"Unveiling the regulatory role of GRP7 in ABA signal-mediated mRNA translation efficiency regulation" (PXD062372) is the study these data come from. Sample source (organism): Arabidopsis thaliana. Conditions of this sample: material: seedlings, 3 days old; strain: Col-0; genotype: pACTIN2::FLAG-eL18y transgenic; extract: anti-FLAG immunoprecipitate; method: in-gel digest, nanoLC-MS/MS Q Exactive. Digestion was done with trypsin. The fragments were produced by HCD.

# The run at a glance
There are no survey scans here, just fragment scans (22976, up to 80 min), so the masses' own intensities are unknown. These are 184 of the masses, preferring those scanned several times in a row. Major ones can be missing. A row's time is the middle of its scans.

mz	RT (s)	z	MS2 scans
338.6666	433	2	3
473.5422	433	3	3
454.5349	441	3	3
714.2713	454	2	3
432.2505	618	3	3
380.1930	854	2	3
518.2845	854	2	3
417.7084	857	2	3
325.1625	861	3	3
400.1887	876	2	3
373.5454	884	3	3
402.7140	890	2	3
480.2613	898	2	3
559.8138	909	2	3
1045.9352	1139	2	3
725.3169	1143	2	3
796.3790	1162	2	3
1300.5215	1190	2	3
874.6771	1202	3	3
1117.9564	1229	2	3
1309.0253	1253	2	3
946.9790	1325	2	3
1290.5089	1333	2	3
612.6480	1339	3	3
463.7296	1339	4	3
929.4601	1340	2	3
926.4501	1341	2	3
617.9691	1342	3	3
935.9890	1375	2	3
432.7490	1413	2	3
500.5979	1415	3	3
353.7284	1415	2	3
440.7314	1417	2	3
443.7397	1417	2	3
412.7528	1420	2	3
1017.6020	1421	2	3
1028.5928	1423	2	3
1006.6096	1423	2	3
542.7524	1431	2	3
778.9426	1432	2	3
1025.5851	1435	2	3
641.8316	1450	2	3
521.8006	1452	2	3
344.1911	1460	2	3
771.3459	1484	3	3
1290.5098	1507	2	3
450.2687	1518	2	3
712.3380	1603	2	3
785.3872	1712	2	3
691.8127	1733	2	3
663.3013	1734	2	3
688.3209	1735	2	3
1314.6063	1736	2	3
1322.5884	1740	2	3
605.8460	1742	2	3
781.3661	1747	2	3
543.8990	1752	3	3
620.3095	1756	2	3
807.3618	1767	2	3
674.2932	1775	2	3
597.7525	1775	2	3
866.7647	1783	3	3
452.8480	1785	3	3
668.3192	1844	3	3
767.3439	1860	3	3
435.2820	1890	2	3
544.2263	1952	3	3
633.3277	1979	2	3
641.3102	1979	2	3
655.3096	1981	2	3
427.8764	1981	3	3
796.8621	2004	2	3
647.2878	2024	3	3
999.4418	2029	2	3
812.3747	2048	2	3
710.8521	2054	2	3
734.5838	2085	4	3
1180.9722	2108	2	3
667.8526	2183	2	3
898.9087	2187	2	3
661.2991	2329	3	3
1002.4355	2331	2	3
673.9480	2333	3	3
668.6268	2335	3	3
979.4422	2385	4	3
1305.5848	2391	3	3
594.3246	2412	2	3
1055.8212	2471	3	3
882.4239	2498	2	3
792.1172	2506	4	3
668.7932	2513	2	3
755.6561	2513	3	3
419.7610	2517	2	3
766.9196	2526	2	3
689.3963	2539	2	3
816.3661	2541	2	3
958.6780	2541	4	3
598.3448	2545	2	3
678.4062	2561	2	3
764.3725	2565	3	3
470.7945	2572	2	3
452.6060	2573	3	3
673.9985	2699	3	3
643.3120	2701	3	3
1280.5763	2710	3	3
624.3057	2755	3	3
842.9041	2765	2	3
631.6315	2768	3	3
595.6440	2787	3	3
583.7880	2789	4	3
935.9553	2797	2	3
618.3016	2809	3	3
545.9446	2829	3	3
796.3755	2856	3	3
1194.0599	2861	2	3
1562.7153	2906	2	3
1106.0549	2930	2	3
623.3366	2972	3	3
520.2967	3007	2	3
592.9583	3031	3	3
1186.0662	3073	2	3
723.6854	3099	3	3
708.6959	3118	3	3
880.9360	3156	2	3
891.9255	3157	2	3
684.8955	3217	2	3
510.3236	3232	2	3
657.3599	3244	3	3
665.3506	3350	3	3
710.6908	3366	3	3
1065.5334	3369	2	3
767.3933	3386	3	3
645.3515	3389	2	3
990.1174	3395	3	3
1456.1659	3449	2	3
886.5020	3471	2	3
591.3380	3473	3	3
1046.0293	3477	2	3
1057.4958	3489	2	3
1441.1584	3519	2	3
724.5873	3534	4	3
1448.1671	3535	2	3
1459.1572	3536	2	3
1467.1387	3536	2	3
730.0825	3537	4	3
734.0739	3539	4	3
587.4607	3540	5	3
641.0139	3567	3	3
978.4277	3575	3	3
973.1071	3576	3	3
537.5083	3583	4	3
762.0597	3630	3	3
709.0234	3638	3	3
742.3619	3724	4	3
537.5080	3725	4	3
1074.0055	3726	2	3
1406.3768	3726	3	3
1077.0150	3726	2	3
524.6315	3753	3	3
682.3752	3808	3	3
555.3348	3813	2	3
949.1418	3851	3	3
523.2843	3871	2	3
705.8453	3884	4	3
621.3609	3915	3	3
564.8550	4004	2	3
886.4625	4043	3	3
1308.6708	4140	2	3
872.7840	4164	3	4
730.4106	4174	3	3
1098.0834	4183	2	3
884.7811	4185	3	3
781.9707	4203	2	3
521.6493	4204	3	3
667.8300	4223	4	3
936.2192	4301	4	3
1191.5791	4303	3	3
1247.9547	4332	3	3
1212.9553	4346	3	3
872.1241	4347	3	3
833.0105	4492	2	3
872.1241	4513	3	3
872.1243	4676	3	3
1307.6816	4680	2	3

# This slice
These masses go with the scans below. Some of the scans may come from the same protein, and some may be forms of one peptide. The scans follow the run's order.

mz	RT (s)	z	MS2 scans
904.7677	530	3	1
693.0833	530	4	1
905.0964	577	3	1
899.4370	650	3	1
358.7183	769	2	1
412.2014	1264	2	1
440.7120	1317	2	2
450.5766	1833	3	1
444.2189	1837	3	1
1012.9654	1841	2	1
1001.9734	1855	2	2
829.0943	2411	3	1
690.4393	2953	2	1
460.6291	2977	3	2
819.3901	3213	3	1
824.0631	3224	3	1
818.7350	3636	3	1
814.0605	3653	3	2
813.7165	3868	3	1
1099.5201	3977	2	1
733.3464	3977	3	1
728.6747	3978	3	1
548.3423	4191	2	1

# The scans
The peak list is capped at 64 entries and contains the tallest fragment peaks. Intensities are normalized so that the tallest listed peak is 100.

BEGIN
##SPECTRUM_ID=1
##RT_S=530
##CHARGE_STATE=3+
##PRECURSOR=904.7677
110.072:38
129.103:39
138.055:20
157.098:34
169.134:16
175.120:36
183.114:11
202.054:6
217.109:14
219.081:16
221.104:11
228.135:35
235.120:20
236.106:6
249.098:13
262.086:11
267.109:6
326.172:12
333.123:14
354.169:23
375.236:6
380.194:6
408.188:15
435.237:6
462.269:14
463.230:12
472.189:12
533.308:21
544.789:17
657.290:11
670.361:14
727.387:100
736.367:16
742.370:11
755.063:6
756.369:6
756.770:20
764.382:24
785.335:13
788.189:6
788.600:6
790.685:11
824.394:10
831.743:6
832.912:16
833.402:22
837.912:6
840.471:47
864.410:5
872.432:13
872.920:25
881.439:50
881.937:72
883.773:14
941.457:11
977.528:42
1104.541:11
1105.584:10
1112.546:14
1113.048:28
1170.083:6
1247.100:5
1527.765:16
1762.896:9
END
Peak labels: y1 +R 175.120 | y3 +TV 375.236 | y4 +S 462.269 | y5 +A 533.308 | y6 +H 670.361 | y7 +G 727.387 | y8 +I 840.471 | y9 +H 977.528 | y10 +Q 1105.584 | y15 1527.765 | y15++ 764.382 | y16++ +H 832.912 | y17++ +P 881.439 | y21++ 1112.546 | b2 +GV 157.098 | b3 +A 228.135 | y10-NH3++ 544.789 | y16-NH3++ 824.394 | y17-H2O++ 872.432 | y17-NH3++ 872.920 | y18-NH3++ 941.457 | b5-NH3 472.189 | a2 129.103 | int AM(+15.99) 219.081 | int HP 235.120 | int EH-H2O 249.098 | int M(+15.99)N 262.086 | int EH 267.109 | int PVE 326.172 | int AM(+15.99)N 333.123 | int PVEH 463.230 | imm H 110.072 | y17++ isotope 881.937 | y21++ isotope 1113.048
Call: GVAM(+15.99)NPVEHPHGGGNHQHIGHASTVR
Confidence: 99%
From: Large ribosomal subunit protein uL2z (RPL8A, P46286) (or a close relative)

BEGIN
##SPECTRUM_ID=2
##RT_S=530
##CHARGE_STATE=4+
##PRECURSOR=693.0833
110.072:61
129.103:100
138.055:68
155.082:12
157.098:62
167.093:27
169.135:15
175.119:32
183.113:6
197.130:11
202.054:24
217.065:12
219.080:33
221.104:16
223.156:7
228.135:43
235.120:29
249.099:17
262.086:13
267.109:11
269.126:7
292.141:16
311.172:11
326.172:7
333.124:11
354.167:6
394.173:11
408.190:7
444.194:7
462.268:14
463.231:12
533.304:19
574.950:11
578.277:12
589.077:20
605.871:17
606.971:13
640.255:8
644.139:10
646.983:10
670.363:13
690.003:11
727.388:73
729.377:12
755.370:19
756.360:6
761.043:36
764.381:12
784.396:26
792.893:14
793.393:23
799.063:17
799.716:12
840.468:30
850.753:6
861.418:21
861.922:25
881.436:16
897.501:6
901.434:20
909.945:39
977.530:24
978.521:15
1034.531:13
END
Compared with scan 1, the neutral mass is about 57.02 Da heavier. Recurring here: scan 1's b3, y1, y4, y5, y6, y7, y8 and y9. Shifted by that mass, divided by the ion's charge: scan 1's y15++ to 792.893, y16++ to 861.418, y17++ to 909.945.
Peak labels: y1 +R 175.119 | y4 +STV 462.268 | y5 +A 533.304 | y6 +H 670.363 | y7 +G 727.388 | y8 +I 840.468 | y9 +H 977.530 | y14++ 764.381 | y15++ +G 792.893 | y16++ +H 861.418 | y17++ +P 909.945 | y17+++ 606.971 | y21+++ 761.043 | y22+++ +N 799.063 | b2 +GV 157.098 | b3 +A 228.135 | y14-H2O++ 755.370 | y17-NH3++ 901.434 | b4-CH4SO 311.172 | a2 129.103 | int PV-CO 169.135 | int PV 197.130 | int AM(+15.99) 219.080 | int HP 235.120 | int EH-H2O 249.099 | int M(+15.99)N 262.086 | int EH 267.109 | int PHG 292.141 | int PVE 326.172 | int AM(+15.99)N 333.124 | int PVEH 463.231 | imm H 110.072 | y15++ isotope 793.393 | y16++ isotope 861.922
Call: GVAM(+15.99)NPVEHPHGGGNH(+57.02)QHIGHASTVR
Confidence: 60%
Could also be: GVAM(+15.99)NPVEHPH(+57.02)GGGNHQHIGHASTVR [5%]
The site of the modification is ambiguous.
From: Large ribosomal subunit protein uL2z (RPL8A, P46286) (or a close relative), if the peptide is right

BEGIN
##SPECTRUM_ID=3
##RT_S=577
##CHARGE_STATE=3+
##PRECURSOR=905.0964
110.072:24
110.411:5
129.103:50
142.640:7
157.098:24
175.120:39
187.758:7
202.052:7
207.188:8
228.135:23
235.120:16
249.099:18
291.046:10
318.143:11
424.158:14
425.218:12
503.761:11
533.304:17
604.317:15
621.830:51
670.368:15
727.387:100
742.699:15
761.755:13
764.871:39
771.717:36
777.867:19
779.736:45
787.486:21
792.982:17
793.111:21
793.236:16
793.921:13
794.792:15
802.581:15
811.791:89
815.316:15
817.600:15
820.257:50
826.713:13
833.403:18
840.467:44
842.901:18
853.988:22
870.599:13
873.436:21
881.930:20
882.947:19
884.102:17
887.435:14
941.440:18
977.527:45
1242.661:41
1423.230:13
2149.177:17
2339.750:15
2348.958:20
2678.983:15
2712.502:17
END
Against scan 1, the neutral mass is about 0.99 Da heavier. The peaks in common include scan 1's b2, b3, y1, y5, y6, y7, y8 and y9. Moved by the same mass, divided by the ion's charge: that scan's y15++ to 764.871, y16++ to 833.403, y17++ to 881.930.
Peak labels: y1 +R 175.120 | y5 533.304 | y6 +H 670.368 | y7 +G 727.387 | y8 +I 840.467 | y9 +H 977.527 | y11 +HQ 1242.661 | y11++ 621.830 | y15++ 764.871 | y16++ +H 833.403 | y17++ +P 881.930 | b2 +GV 157.098 | b3 +A 228.135 | y18-H2O++ 941.440 | b5-CH4SO 425.218 | b9-CH4SO 887.435 | a2 129.103 | int HP 235.120 | imm H 110.072
Call: GVAM(+15.99)NPVEHPHGGGN(+0.98)HQHIGHASTVR
Confidence: 85%
From: Large ribosomal subunit protein uL2z (RPL8A, P46286) (or a close relative)

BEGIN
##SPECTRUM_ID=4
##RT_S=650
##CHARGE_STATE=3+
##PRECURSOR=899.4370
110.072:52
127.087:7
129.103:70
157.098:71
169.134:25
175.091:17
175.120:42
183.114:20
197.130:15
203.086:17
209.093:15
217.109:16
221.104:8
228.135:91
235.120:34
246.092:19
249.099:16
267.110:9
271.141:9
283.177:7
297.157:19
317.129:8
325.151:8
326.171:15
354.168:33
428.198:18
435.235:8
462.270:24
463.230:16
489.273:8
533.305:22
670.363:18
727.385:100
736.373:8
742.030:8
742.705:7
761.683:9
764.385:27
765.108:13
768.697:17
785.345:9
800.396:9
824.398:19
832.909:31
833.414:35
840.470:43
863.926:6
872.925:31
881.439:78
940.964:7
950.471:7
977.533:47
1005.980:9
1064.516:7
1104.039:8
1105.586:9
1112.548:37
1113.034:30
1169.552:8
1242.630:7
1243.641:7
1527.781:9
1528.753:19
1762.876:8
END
Relative to scan 1, the neutral mass is about 15.99 Da lighter. Shared peaks include scan 1's y7, y8, y9, y10, y15++, y16++, y17++ and y21++.
Peak labels: y1 +R 175.120 | y4 +STV 462.270 | y5 +A 533.305 | y6 +H 670.363 | y7 +G 727.385 | y8 +I 840.470 | y9 +H 977.533 | y9++ 489.273 | y10 +Q 1105.586 | y15++ 764.385 | y16++ +H 832.909 | y17++ +P 881.439 | y21++ 1112.548 | b2 +GV 157.098 | b3 +A 228.135 | b11 1169.552 | y16-NH3++ 824.398 | y17-NH3++ 872.925 | y18-H2O++ 940.964 | y19-NH3++ 1005.980 | y21-NH3++ 1104.039 | a2 129.103 | int PV-CO 169.134 | int AM-CO 175.091 | int PV 197.130 | int AM 203.086 | int HP 235.120 | int MN 246.092 | int EH-H2O 249.099 | int EH 267.110 | int AMN 317.129 | int PVE 326.171 | int PVEH 463.230 | imm H 110.072 | y16++ isotope 833.414
Call: GVAMNPVEHPHGGGNHQHIGHASTVR
Confidence: 99%
From: Large ribosomal subunit protein uL2z (RPL8A, P46286) (or a close relative)

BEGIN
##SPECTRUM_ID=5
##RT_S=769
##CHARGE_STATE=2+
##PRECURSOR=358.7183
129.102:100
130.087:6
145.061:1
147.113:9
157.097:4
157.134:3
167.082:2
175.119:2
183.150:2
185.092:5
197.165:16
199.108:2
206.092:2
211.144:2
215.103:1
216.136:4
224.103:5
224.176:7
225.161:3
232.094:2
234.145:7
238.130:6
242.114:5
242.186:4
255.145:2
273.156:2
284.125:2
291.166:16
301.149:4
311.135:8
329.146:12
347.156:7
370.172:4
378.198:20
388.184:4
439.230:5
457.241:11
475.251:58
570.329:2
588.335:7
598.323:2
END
Peak labels: y1 +K 147.113 | y2 +S 234.145 | y3 +G 291.166 | y4 +S 378.198 | y5 +P 475.251 | y5++ 238.130 | y6 +L 588.335 | b2 +KL 242.186 | b6 570.329 | y1-H2O 129.102 | y1-NH3 130.087 | y2-H2O 216.136 | y3-H2O 273.156 | y5-H2O 457.241 | b2-H2O 224.176 | b2-NH3 225.161 | int SG 145.061 | int PS-CO 157.097 | int PS-H2O 167.082 | int LP-CO 183.150 | int PS 185.092 | int LP 211.144 | int PSG-H2O 224.103 | int SGS 232.094 | int PSG 242.114 | int PSGS 329.146
Call: KLPSGSK
Confidence: 99%
From: Large ribosomal subunit protein uL2z (RPL8A, P46286) (or a close relative)

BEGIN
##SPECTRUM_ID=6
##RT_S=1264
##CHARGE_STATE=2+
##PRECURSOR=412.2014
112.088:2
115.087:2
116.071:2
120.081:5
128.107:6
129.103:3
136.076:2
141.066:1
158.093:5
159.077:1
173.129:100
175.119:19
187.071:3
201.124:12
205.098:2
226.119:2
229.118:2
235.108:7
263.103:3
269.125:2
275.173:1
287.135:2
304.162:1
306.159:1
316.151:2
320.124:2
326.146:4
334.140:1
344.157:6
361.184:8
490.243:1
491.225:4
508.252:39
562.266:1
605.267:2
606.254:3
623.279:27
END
Peak labels: y1 +R 175.119 | y2 +E 304.162 | y3 +G 361.184 | y4 +F 508.252 | y5 +D 623.279 | b2 +SL 201.124 | b3 +D 316.151 | y1-NH3 158.093 | y2-NH3 287.135 | y3-NH3 344.157 | y4-H2O 490.243 | y4-NH3 491.225 | y5-H2O 605.267 | y5-NH3 606.254 | a2 173.129 | int GE-CO 159.077 | int GE 187.071 | int FG 205.098 | int LD 229.118 | int DF-CO 235.108 | int DF 263.103 | int DFG 320.124 | int FGE 334.140 | imm R-NH3 112.088 | imm F 120.081
Call: SLDFGER
Confidence: 98%
From: Large ribosomal subunit protein uL2z (RPL8A, P46286) (or a close relative)

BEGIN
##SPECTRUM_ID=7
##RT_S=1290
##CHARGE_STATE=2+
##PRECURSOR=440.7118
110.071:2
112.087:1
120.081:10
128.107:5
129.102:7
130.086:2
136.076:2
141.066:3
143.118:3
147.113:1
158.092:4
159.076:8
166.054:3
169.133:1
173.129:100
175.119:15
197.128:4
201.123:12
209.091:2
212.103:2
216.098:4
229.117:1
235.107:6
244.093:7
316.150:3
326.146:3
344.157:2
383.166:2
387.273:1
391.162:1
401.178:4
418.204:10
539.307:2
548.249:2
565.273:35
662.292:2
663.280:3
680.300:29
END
Relative to scan 6, the neutral mass is about 57.02 Da heavier. Shared peaks include that scan's b2, b3 and y1. Moved by the same mass: scan 6's y3 to 418.204, y4 to 565.273, y5 to 680.300.
Peak labels: y1 +R 175.119 | y3 +GE(+57.02) 418.204 | y4 +F 565.273 | y5 +D 680.300 | b2 +SL 201.123 | b3 +D 316.150 | y1-NH3 158.092 | y2-NH3 344.157 | y3-NH3 401.178 | y4-NH3 548.249 | y5-H2O 662.292 | a2 173.129 | int GE(+57.02)-CO 216.098 | int LD 229.117 | int GE(+57.02) 244.093 | int FGE(+57.02) 391.162 | imm R-NH3 112.087 | imm F 120.081
Call: SLDFGE(+57.02)R
Confidence: 65%
From: Large ribosomal subunit protein uL2z (RPL8A, P46286) (or a close relative), if the peptide is right

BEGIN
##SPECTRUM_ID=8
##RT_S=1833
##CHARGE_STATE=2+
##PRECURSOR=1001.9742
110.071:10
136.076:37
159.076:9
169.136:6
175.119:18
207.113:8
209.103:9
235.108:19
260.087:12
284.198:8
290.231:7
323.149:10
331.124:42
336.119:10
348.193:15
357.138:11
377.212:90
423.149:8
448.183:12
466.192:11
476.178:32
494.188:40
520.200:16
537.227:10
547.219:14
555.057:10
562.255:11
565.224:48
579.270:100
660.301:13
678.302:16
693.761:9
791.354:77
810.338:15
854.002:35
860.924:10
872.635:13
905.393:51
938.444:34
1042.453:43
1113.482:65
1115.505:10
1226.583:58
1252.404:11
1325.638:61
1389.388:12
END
Peak labels: y1 +R 175.119 | y3 +TT 377.212 | y5 +SD 579.270 | y7 +PD 791.354 | y8 +N 905.393 | y9 +H 1042.453 | y10 +A 1113.482 | y11 +I 1226.583 | y12 +V 1325.638 | b2 +AS 159.076 | b4 +GD 331.124 | b5 +Y 494.188 | b6 +A 565.224 | b7 +I 678.302 | b5-H2O 476.178 | b6-H2O 547.219 | b7-H2O 660.301 | a5 466.192 | a6 537.227 | int YA-CO 207.113 | int AH 209.103 | int YA 235.108 | int SGD 260.087 | int AIV 284.198 | int GDY 336.119 | int YAI 348.193 | int SGDY 423.149 | imm H 110.071 | imm Y 136.076
Call: ASGDYAIVIAHNPDSDTTR
Confidence: 99%
From: Large ribosomal subunit protein uL2z (RPL8A, P46286)

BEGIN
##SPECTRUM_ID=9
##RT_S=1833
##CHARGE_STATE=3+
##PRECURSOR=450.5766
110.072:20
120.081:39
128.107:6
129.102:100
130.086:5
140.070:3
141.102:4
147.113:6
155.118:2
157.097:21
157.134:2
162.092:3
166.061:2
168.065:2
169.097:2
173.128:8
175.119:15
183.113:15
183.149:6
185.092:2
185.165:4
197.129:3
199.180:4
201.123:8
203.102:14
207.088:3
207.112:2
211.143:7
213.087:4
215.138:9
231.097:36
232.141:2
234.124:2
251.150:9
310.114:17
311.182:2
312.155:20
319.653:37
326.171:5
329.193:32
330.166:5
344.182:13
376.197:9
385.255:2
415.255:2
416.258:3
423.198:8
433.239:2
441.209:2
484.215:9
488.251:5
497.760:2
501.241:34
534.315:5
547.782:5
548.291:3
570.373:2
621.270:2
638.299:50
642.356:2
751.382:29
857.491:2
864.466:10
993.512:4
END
Peak labels: y1 +R 175.119 | y2 +G 232.141 | y3 +P 329.193 | y4 +D(+57.02) 501.241 | y5 +H 638.299 | y5++ 319.653 | y6 +I 751.382 | y6++ 376.197 | y7 +I 864.466 | y8 +E 993.512 | y9++ +T 547.782 | b2 +GV 157.097 | y3-H2O 311.182 | y4-NH3 484.215 | y5-NH3 621.270 | y8-H2O++ 488.251 | a2 129.102 | int VT-CO 173.128 | int VT-H2O 183.113 | int VT 201.123 | int TE-CO 203.102 | int TE-H2O 213.087 | int TE 231.097 | int IH 251.150 | int HD(+57.02) 310.114 | int VTE-H2O 312.155 | int TEI-H2O 326.171 | int VTE 330.166 | int TEI 344.182 | int IHD(+57.02) 423.198 | imm H 110.072
Call: GVVTEIIHD(+57.02)PGR
Confidence: 90%
From: Large ribosomal subunit protein uL2z (RPL8A, P46286) (or a close relative)

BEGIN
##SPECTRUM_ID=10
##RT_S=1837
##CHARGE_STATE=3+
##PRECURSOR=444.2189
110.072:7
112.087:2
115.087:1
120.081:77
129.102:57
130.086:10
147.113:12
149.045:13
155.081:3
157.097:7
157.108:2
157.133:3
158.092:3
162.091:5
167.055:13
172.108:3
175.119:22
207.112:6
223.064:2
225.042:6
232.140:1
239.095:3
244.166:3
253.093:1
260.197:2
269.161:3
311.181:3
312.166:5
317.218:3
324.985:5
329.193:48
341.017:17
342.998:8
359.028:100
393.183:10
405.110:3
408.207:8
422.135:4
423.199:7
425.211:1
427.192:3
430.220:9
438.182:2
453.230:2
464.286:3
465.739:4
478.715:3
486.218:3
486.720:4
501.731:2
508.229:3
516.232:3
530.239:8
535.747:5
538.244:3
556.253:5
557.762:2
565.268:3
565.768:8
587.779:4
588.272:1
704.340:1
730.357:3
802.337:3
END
Against scan 9, this peptide measures about 19.07 Da lighter. Shared peaks include that scan's b2, y1, y2 and y3. Shifted by that mass, divided by the ion's charge: that scan's y9++ to 538.244.
Peak labels: y1 +R 175.119 | y2 +G 232.140 | y3 +P 329.193 | y7++ 423.199 | y9++ +TE 538.244 | y10++ +V 587.779 | y11+++ +V 425.211 | b2 +GV 157.097 | b9++ 501.731 | y1-H2O 157.108 | y1-NH3 158.092 | y3-H2O 311.181 | y3-NH3 312.166 | y8-H2O++ 478.715 | a2 129.102 | imm H 110.072 | imm R-NH3 112.087
Call: GVVTEIIHDPGR and a calcium ion in place of two protons (+37.947 Da), position not fixed by the fragments
Confidence: 90%
From: Large ribosomal subunit protein uL2z (RPL8A, P46286) (or a close relative)

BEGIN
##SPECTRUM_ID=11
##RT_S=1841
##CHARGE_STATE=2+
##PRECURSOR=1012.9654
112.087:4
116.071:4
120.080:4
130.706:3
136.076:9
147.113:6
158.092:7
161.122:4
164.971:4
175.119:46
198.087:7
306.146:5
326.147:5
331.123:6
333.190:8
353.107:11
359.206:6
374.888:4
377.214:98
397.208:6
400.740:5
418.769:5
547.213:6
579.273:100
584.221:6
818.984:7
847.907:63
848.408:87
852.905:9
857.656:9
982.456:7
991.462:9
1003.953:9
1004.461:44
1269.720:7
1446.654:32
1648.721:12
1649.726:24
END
Peak labels: no assignments
Call: no reliable match

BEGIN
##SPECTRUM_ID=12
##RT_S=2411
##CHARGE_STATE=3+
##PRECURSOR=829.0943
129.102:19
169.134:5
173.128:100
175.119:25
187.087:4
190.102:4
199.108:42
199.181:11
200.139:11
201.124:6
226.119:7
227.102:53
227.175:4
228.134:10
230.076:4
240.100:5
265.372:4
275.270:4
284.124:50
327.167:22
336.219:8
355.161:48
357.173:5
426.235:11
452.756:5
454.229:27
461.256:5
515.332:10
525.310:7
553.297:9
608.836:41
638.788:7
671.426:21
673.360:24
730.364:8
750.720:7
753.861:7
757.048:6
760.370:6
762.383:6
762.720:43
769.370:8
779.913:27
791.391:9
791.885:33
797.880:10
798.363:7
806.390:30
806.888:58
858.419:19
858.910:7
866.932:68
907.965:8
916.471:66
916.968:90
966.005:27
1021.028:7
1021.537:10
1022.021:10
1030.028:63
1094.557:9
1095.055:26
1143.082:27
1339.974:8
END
Peak labels: y1 +R 175.119 | y5 515.332 | y6 +R 671.426 | y6++ 336.219 | y11++ 608.836 | y12++ +E 673.360 | y14++ +NV 779.913 | y15++ +C(+71.04) 866.932 | y16++ +V 916.471 | y17++ +V 966.005 | y19++ +GA 1030.028 | y20++ +E 1094.557 | y21++ +P 1143.082 | b2 +SI 201.124 | y15-NH3++ 858.419 | y16-NH3++ 907.965 | y19-H2O++ 1021.028 | a2 173.128 | int PE-CO 199.108 | int PE 227.102 | int GAV 228.134 | int PEG 284.124 | int PEGA 355.161 | int PEGAV 454.229 | int PEGAVV 553.297 | y16++ isotope 916.968 | y19-H2O++ isotope 1021.537
Call: SIPEGAVVC(+71.04)NVEHHVGDRGVLAR
Confidence: 90%
From: Large ribosomal subunit protein uL2z (RPL8A, P46286)

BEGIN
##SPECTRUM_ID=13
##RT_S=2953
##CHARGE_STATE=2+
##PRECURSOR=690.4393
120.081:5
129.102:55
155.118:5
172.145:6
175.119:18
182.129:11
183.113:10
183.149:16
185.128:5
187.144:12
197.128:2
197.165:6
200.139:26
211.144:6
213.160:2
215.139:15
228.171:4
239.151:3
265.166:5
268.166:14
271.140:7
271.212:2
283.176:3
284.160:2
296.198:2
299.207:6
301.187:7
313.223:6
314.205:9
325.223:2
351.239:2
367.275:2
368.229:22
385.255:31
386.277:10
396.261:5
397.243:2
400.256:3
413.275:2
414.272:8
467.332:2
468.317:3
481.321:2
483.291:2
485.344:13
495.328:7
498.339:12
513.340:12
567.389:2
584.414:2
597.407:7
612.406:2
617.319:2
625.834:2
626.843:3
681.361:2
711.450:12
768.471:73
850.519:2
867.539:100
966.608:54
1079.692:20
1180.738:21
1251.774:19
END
Peak labels: y1 +R 175.119 | y3 +PL 385.255 | y4 +L 498.339 | y5 +V 597.407 | y6 +N 711.450 | y7 +G 768.471 | y8 +V 867.539 | y9 +V 966.608 | y10 +L 1079.692 | y11 +T 1180.738 | y12 +A 1251.774 | b2 +KA 200.139 | b3 +T 301.187 | b4 +L 414.272 | b5 +V 513.340 | b6 +V 612.406 | y3-NH3 368.229 | y8-NH3 850.519 | b2-H2O 182.129 | b2-NH3 183.113 | b3-H2O 283.176 | b3-NH3 284.160 | b4-H2O 396.261 | b4-NH3 397.243 | b5-H2O 495.328 | a2 172.145 | a4 386.277 | a5 485.344 | a6 584.414 | int LP-CO 183.149 | int TL-CO 187.144 | int TL-H2O 197.128 | int LP 211.144 | int LV 213.160 | int TL 215.139 | int VGN 271.140 | int TLV-H2O 296.198 | int TLV 314.205 | int TLVV 413.275
Call: KATLVVGNVLPLR
Confidence: 99%
From: Large ribosomal subunit protein uL2z (RPL8A, P46286) (or a close relative)

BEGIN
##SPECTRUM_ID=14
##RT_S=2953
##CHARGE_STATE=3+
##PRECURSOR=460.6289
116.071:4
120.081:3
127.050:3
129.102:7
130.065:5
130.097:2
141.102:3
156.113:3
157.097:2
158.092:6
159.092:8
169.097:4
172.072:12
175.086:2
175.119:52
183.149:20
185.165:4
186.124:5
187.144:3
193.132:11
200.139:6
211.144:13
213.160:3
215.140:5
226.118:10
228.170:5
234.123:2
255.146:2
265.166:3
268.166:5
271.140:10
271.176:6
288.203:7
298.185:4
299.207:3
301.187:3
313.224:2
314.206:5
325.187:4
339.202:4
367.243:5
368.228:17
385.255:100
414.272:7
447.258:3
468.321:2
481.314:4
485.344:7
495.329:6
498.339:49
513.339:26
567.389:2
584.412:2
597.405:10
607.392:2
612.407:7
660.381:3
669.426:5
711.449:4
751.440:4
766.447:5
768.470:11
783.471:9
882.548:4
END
The same neutral mass as scan 13, at another charge and at about the same time. Recurring here: that scan's b5, b6, y1, y3, y4, y5, y6 and y7.
Peak labels: y1 +R 175.119 | y2 +L 288.203 | y3 +P 385.255 | y3++ 193.132 | y4 +L 498.339 | y5 +V 597.405 | y5++ 299.207 | y6 +N 711.449 | y7 +G 768.470 | b2 +KA 200.139 | b3 +T 301.187 | b4 +L 414.272 | b5 +V 513.339 | b6 +V 612.407 | b7 +G 669.426 | b8 +N 783.471 | y1-NH3 158.092 | y2-NH3 271.176 | y3-H2O 367.243 | y3-NH3 368.228 | y4-NH3 481.314 | y7-NH3 751.440 | b5-H2O 495.329 | b8-NH3 766.447 | a5 485.344 | a6 584.412 | int VG-CO 129.102 | int VG 157.097 | int GN 172.072 | int LP-CO 183.149 | int LV-CO 185.165 | int TL-CO 187.144 | int LP 211.144 | int LV 213.160 | int TL 215.140 | int VGN 271.140 | int TLV 314.206
Call: KATLVVGNVLPLR
Confidence: 99%
From: Large ribosomal subunit protein uL2z (RPL8A, P46286) (or a close relative)

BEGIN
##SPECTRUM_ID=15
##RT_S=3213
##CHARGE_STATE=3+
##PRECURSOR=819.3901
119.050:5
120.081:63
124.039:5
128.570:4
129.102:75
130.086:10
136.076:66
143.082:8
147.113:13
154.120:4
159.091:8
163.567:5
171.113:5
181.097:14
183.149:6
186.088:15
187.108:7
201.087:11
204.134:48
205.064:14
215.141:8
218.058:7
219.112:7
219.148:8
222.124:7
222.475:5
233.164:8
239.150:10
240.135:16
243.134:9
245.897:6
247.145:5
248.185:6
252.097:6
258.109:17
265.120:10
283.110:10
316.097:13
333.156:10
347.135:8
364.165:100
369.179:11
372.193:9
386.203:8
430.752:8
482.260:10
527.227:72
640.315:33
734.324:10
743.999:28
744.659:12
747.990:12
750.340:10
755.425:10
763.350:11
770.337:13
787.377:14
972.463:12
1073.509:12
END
Peak labels: y1 +K 147.113 | y2 +G 204.134 | y3 +C(+57.02) 364.165 | y4 +Y 527.227 | y5 +L 640.315 | y6 +F 787.377 | y8 +GQ 972.463 | y9 +T 1073.509 | b3 +QKE 386.203 | y1-H2O 129.102 | y1-NH3 130.086 | y2-NH3 187.108 | y3-NH3 347.135 | b2-H2O 239.150 | b2-NH3 240.135 | b2-H2O++ 120.081 | b3-NH3 369.179 | b4-NH3 482.260 | int AA 143.082 | int VA 171.113 | int GQ 186.088 | int AE 201.087 | int GM(+15.99) 205.064 | int EL-CO 215.141 | int C(+57.02)G 218.058 | int FV-CO 219.148 | int EL 243.134 | int FV 247.145 | int AEG 258.109 | int YT 265.120 | int GQF 333.156 | imm Y 136.076
Call: QKELFVAAEGM(+15.99)YTGQFLYC(+57.02)GK
Confidence: 90%
From: Large ribosomal subunit protein uL2z (RPL8A, P46286) (or a close relative)

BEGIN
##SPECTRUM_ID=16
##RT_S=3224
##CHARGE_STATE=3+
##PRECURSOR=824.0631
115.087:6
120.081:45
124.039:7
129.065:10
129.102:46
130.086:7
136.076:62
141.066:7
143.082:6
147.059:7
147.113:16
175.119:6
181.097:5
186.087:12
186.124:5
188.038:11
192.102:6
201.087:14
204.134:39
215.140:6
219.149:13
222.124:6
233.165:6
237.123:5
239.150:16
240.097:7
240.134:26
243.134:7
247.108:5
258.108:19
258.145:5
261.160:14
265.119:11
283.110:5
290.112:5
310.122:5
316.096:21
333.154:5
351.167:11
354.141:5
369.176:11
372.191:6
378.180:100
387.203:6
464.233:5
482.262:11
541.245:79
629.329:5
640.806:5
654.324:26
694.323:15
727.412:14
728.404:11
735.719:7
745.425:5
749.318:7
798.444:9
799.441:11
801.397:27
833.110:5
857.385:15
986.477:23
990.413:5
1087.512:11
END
Peak labels: y1 +K 147.113 | y2 +G 204.134 | y3 +C(+71.04) 378.180 | y4 +Y 541.245 | y5 +L 654.324 | y6 +F 801.397 | y8 +GQ 986.477 | b6 745.425 | y1-H2O 129.102 | y1-NH3 130.086 | y2-H2O 186.124 | b2-H2O 239.150 | b2-NH3 240.134 | b2-H2O++ 120.081 | b3-NH3 369.176 | b4-NH3 482.262 | b5-NH3 629.329 | b6-H2O 727.412 | b6-NH3 728.404 | b7-H2O 798.444 | b7-NH3 799.441 | int AA-CO 115.087 | int AA 143.082 | int GQ 186.087 | int AE 201.087 | int EL-CO 215.140 | int LF-CO 233.165 | int YT-CO 237.123 | int AEG-H2O 240.097 | int EL 243.134 | int YT-H2O 247.108 | int AEG 258.108 | int KE 258.145 | int LF 261.160 | int YT 265.119 | int GQF 333.154 | imm Y 136.076
Call: QKELFVAAEGM(+15.99)YTGQFLYC(+71.04)GK
Confidence: 40%
From: Large ribosomal subunit protein uL2z (RPL8A, P46286) (or a close relative), if the peptide is right

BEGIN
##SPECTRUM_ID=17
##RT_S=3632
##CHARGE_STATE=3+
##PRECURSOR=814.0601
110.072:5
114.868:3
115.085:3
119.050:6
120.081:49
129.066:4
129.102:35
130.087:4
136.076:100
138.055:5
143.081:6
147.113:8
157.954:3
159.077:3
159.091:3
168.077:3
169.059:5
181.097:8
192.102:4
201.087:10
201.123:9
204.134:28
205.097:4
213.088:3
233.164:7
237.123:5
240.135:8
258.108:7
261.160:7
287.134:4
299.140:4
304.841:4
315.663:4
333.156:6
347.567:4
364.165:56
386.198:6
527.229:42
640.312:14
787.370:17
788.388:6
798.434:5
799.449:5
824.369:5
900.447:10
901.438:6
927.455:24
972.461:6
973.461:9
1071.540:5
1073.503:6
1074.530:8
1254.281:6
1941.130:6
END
Against scan 15, this peptide measures about 15.99 Da lighter. Shared peaks include scan 15's b3, y1, y2, y3, y4, y5, y8 and y9.
Peak labels: y1 +K 147.113 | y2 +G 204.134 | y3 +C(+57.02) 364.165 | y4 +Y 527.229 | y5 +L 640.312 | y8 +GQF 972.461 | y9 +T 1073.503 | b3 +QKE 386.198 | y1-H2O 129.102 | y1-NH3 130.087 | b2-NH3 240.135 | b2-H2O++ 120.081 | int AA-CO 115.085 | int AA 143.081 | int TG 159.077 | int AE 201.087 | int LF-CO 233.164 | int AEG 258.108 | int LF 261.160 | int TGQ 287.134 | int GQF 333.156 | imm Y 136.076
Call: QKELFVAAEGMYTGQFLYC(+57.02)GK
Confidence: 90%
From: Large ribosomal subunit protein uL2z (RPL8A, P46286) (or a close relative)

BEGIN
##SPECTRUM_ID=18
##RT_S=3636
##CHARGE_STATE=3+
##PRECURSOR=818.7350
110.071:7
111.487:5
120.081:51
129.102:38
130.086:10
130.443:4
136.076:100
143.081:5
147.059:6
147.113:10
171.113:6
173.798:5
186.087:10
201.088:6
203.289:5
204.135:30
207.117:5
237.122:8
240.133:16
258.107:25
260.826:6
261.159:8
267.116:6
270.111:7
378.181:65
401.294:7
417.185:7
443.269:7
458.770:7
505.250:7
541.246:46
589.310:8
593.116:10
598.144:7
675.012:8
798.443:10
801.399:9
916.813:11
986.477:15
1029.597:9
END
Peak labels: y1 +K 147.113 | y2 +G 204.135 | y3 +C(+71.04) 378.181 | y4 +Y 541.246 | y6 +FL 801.399 | y8 +GQ 986.477 | y1-H2O 129.102 | y1-NH3 130.086 | b2-NH3 240.133 | b2-H2O++ 120.081 | int AA 143.081 | int VA 171.113 | int GQ 186.087 | int AE 201.088 | int AEG 258.107 | int LF 261.159 | imm Y 136.076
Call: QKELFVAAEGMYTGQFLYC(+71.04)GK
Confidence: 40%
From: Large ribosomal subunit protein uL2z (RPL8A, P46286) (or a close relative), if the peptide is right

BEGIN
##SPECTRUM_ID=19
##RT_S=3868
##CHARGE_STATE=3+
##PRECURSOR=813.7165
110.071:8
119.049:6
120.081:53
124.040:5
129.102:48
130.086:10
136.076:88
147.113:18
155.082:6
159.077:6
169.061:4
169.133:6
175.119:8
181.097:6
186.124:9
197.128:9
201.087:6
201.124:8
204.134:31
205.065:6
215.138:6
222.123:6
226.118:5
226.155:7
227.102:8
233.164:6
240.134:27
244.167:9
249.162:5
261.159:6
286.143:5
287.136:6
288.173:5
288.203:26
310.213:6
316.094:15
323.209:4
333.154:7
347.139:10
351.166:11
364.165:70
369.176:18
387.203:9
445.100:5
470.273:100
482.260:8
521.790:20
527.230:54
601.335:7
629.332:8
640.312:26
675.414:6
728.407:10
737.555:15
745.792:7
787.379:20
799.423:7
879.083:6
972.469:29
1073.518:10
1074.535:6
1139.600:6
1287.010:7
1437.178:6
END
Against scan 15, this peptide measures about 17.02 Da lighter. Recurring here: scan 15's y1, y2, y3, y4, y5, y6, y8 and y9. Moved by the same mass: that scan's b3 to 369.176.
Peak labels: y1 +K 147.113 | y2 +G 204.134 | y3 +C(+57.02) 364.165 | y4 +Y 527.230 | y5 +L 640.312 | y6 +F 787.379 | y8 +GQ 972.469 | y9 +T 1073.518 | b2 +(-17.03)-QK 240.134 | b3 +E 369.176 | b4 +L 482.260 | b5 +F 629.332 | b6 +V 728.407 | y1-H2O 129.102 | y1-NH3 130.086 | y2-H2O 186.124 | y3-NH3 347.139 | b2-H2O 222.123 | b3-H2O 351.166 | a5 601.335 | int TG 159.077 | int AE 201.087 | int GM(+15.99) 205.065 | int LF-CO 233.164 | int LF 261.159 | int TGQ 287.136 | int GQF 333.154 | imm F 120.081 | imm Y 136.076
Call: (-17.03)-QKELFVAAEGM(+15.99)YTGQFLYC(+57.02)GK
Confidence: 99%
From: Large ribosomal subunit protein uL2z (RPL8A, P46286) (or a close relative)

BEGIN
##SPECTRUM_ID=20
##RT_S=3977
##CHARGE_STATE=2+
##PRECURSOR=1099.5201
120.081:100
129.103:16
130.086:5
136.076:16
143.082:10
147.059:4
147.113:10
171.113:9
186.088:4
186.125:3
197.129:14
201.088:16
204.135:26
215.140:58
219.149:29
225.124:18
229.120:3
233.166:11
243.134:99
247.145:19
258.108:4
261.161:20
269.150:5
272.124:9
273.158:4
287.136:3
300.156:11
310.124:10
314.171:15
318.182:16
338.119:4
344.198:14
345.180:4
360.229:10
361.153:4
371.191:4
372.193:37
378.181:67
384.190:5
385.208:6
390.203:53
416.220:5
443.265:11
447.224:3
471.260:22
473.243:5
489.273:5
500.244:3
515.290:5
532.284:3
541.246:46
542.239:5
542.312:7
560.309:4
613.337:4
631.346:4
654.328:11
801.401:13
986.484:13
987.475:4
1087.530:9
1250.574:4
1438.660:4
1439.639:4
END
Peak labels: y1 +K 147.113 | y2 +G 204.135 | y3 +C(+71.04) 378.181 | y4 +Y 541.246 | y5 +L 654.328 | y6 +F 801.401 | y8 +GQ 986.484 | y9 +T 1087.530 | y12 +GMY 1438.660 | b2 +EL 243.134 | b3 +F 390.203 | b4 +V 489.273 | b5 +A 560.309 | b6 +A 631.346 | y1-H2O 129.103 | y1-NH3 130.086 | y2-H2O 186.125 | y3-NH3 361.153 | b2-H2O 225.124 | b3-H2O 372.193 | b4-H2O 471.260 | b6-H2O 613.337 | a2 215.140 | int AA 143.082 | int VA 171.113 | int GQ 186.088 | int AE 201.088 | int FV-CO 219.149 | int LF-CO 233.166 | int FV 247.145 | int AEG 258.108 | int LF 261.161 | int AAE 272.124 | int TGQ 287.136 | int YC(+71.04)-CO 310.124 | int FVA 318.182 | int YC(+71.04) 338.119 | int LFV 360.229 | int VAAE 371.191 | imm F 120.081 | imm Y 136.076
Call: ELFVAAEGMYTGQFLYC(+71.04)GK
Confidence: 90%
From: Large ribosomal subunit protein uL2z (RPL8A, P46286) (or a close relative)

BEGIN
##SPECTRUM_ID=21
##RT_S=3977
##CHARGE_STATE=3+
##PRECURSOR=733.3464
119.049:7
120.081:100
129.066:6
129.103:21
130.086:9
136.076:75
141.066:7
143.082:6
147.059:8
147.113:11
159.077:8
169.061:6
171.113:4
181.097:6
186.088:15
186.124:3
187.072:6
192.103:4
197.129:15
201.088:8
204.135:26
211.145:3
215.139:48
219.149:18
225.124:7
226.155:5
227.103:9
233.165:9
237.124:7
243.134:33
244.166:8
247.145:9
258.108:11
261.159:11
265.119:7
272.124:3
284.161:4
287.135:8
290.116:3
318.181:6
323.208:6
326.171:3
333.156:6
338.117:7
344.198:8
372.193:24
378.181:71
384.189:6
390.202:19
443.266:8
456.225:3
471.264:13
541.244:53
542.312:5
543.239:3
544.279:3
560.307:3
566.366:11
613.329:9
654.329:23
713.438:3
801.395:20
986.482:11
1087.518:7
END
Same neutral mass as scan 20, at another charge and at about the same time. Shared peaks include that scan's y1, y2, y3, y4, y5, y6, y8 and y9.
Peak labels: y1 +K 147.113 | y2 +G 204.135 | y3 +C(+71.04) 378.181 | y4 +Y 541.244 | y5 +L 654.329 | y6 +F 801.395 | y8 +GQ 986.482 | y9 +T 1087.518 | b2 +EL 243.134 | b3 +F 390.202 | b5 +VA 560.307 | y1-H2O 129.103 | y1-NH3 130.086 | y2-H2O 186.124 | b2-H2O 225.124 | b3-H2O 372.193 | b4-H2O 471.264 | b6-H2O 613.329 | a2 215.139 | int TG-H2O 141.066 | int AA 143.082 | int TG 159.077 | int EG-H2O 169.061 | int VA 171.113 | int GQ 186.088 | int EG 187.072 | int AE 201.088 | int FV-CO 219.149 | int LF-CO 233.165 | int YT-CO 237.124 | int FV 247.145 | int AEG 258.108 | int LF 261.159 | int YT 265.119 | int AAE 272.124 | int TGQ 287.135 | int FVA 318.181 | int GQF 333.156 | int YC(+71.04) 338.117 | imm F 120.081 | imm Y 136.076
Call: ELFVAAEGMYTGQFLYC(+71.04)GK
Confidence: 90%
From: Large ribosomal subunit protein uL2z (RPL8A, P46286) (or a close relative)

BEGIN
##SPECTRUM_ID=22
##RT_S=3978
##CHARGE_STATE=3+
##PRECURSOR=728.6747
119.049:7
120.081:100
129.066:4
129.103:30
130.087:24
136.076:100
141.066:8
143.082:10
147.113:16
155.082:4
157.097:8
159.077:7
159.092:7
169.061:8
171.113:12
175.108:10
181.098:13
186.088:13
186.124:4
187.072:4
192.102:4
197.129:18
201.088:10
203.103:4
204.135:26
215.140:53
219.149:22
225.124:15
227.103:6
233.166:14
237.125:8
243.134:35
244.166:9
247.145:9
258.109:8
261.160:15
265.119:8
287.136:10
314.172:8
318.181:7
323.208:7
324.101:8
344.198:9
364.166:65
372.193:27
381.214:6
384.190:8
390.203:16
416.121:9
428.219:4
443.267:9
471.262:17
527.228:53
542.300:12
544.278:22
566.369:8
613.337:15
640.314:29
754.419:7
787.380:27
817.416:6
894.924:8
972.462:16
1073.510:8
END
Against scan 21, the neutral mass is about 14.02 Da lighter. The peaks in common include that scan's b2, b3, y1 and y2. Shifted by that mass: that scan's y3 to 364.166, y4 to 527.228, y5 to 640.314, y6 to 787.380, y8 to 972.462.
Peak labels: y1 +K 147.113 | y2 +G 204.135 | y3 +C(+57.02) 364.166 | y4 +Y 527.228 | y5 +L 640.314 | y6 +F 787.380 | y8 +GQ 972.462 | y9 +T 1073.510 | b2 +EL 243.134 | b3 +F 390.203 | b8 817.416 | y1-H2O 129.103 | y1-NH3 130.087 | y2-H2O 186.124 | b2-H2O 225.124 | b3-H2O 372.193 | b4-H2O 471.262 | b5-H2O 542.300 | b6-H2O 613.337 | a2 215.140 | int TG-H2O 141.066 | int AA 143.082 | int TG 159.077 | int EG-H2O 169.061 | int VA 171.113 | int GQ 186.088 | int EG 187.072 | int AE 201.088 | int FV-CO 219.149 | int LF-CO 233.166 | int YT-CO 237.125 | int FV 247.145 | int AEG 258.109 | int LF 261.160 | int YT 265.119 | int TGQ 287.136 | int FVA 318.181 | int YC(+57.02) 324.101 | imm F 120.081 | imm Y 136.076
Call: ELFVAAEGMYTGQFLYC(+57.02)GK
Confidence: 99%
From: Large ribosomal subunit protein uL2z (RPL8A, P46286) (or a close relative)

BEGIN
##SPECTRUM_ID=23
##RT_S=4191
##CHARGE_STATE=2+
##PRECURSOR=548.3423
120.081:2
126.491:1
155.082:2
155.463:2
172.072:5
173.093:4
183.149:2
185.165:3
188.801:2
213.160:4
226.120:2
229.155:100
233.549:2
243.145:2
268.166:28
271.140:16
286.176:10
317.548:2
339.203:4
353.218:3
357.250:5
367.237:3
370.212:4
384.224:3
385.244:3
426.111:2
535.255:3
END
Peak labels: y2 +PL 229.155 | b2 +AT 173.093 | b3 +L 286.176 | b4 +V 385.244 | b2-H2O 155.082 | b3-H2O 268.166 | b4-H2O 367.237 | a4 357.250 | int GN 172.072 | int LV-CO 185.165 | int LV 213.160 | int VGN 271.140 | int GNVL 384.224
Call: ATLVVGNVLPL
Confidence: 65%
From: Large ribosomal subunit protein uL2z (RPL8A, P46286) (or a close relative), if the peptide is right

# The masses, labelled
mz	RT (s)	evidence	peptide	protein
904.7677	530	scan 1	GVAM(+15.99)NPVEHPHGGGNHQHIGHASTVR	RPL8A (or a close relative)
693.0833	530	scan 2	GVAM(+15.99)NPVEHPHGGGNH(+57.02)QHIGHASTVR (uncertain)	RPL8A (or a close relative), if the peptide is right
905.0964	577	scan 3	GVAM(+15.99)NPVEHPHGGGN(+0.98)HQHIGHASTVR	RPL8A (or a close relative)
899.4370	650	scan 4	GVAMNPVEHPHGGGNHQHIGHASTVR	RPL8A (or a close relative)
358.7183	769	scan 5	KLPSGSK	RPL8A (or a close relative)
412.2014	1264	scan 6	SLDFGER	RPL8A (or a close relative)
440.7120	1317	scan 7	SLDFGE(+57.02)R (uncertain)	RPL8A (or a close relative), if the peptide is right
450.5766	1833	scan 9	GVVTEIIHD(+57.02)PGR	RPL8A (or a close relative)
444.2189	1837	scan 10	GVVTEIIHDPGR with a calcium ion in place of two protons (+37.947 Da); the site is not settled	RPL8A (or a close relative)
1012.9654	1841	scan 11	unknown	-
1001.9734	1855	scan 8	ASGDYAIVIAHNPDSDTTR	RPL8A
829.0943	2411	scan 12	SIPEGAVVC(+71.04)NVEHHVGDRGVLAR	RPL8A
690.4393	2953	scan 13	KATLVVGNVLPLR	RPL8A (or a close relative)
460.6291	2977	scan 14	KATLVVGNVLPLR	RPL8A (or a close relative)
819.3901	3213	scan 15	QKELFVAAEGM(+15.99)YTGQFLYC(+57.02)GK	RPL8A (or a close relative)
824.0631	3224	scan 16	QKELFVAAEGM(+15.99)YTGQFLYC(+71.04)GK (only a guess)	RPL8A (or a close relative), if the peptide is right
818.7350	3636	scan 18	QKELFVAAEGMYTGQFLYC(+71.04)GK (only a guess)	RPL8A (or a close relative), if the peptide is right
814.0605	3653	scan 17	QKELFVAAEGMYTGQFLYC(+57.02)GK	RPL8A (or a close relative)
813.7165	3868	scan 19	(-17.03)-QKELFVAAEGM(+15.99)YTGQFLYC(+57.02)GK	RPL8A (or a close relative)
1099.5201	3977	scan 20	ELFVAAEGMYTGQFLYC(+71.04)GK	RPL8A (or a close relative)
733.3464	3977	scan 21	ELFVAAEGMYTGQFLYC(+71.04)GK	RPL8A (or a close relative)
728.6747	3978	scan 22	ELFVAAEGMYTGQFLYC(+57.02)GK	RPL8A (or a close relative)
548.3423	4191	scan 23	ATLVVGNVLPL (uncertain)	RPL8A (or a close relative), if the peptide is right

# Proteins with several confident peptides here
- Scans 1, 3, 4, 5, 6, 8, 9, 10, 12, 13, 14, 15, 17, 19, 20, 21 and 22: 9 peptides of Large ribosomal subunit protein uL2z (RPL8A, P46286). These scans cover residues 31-37, 43-54, 72-147, 149-155 and 201-226 of its 258 residues. 7 of the peptides could also come from a close relative. Scans 2, 7, 16, 18 and 23 may belong here too.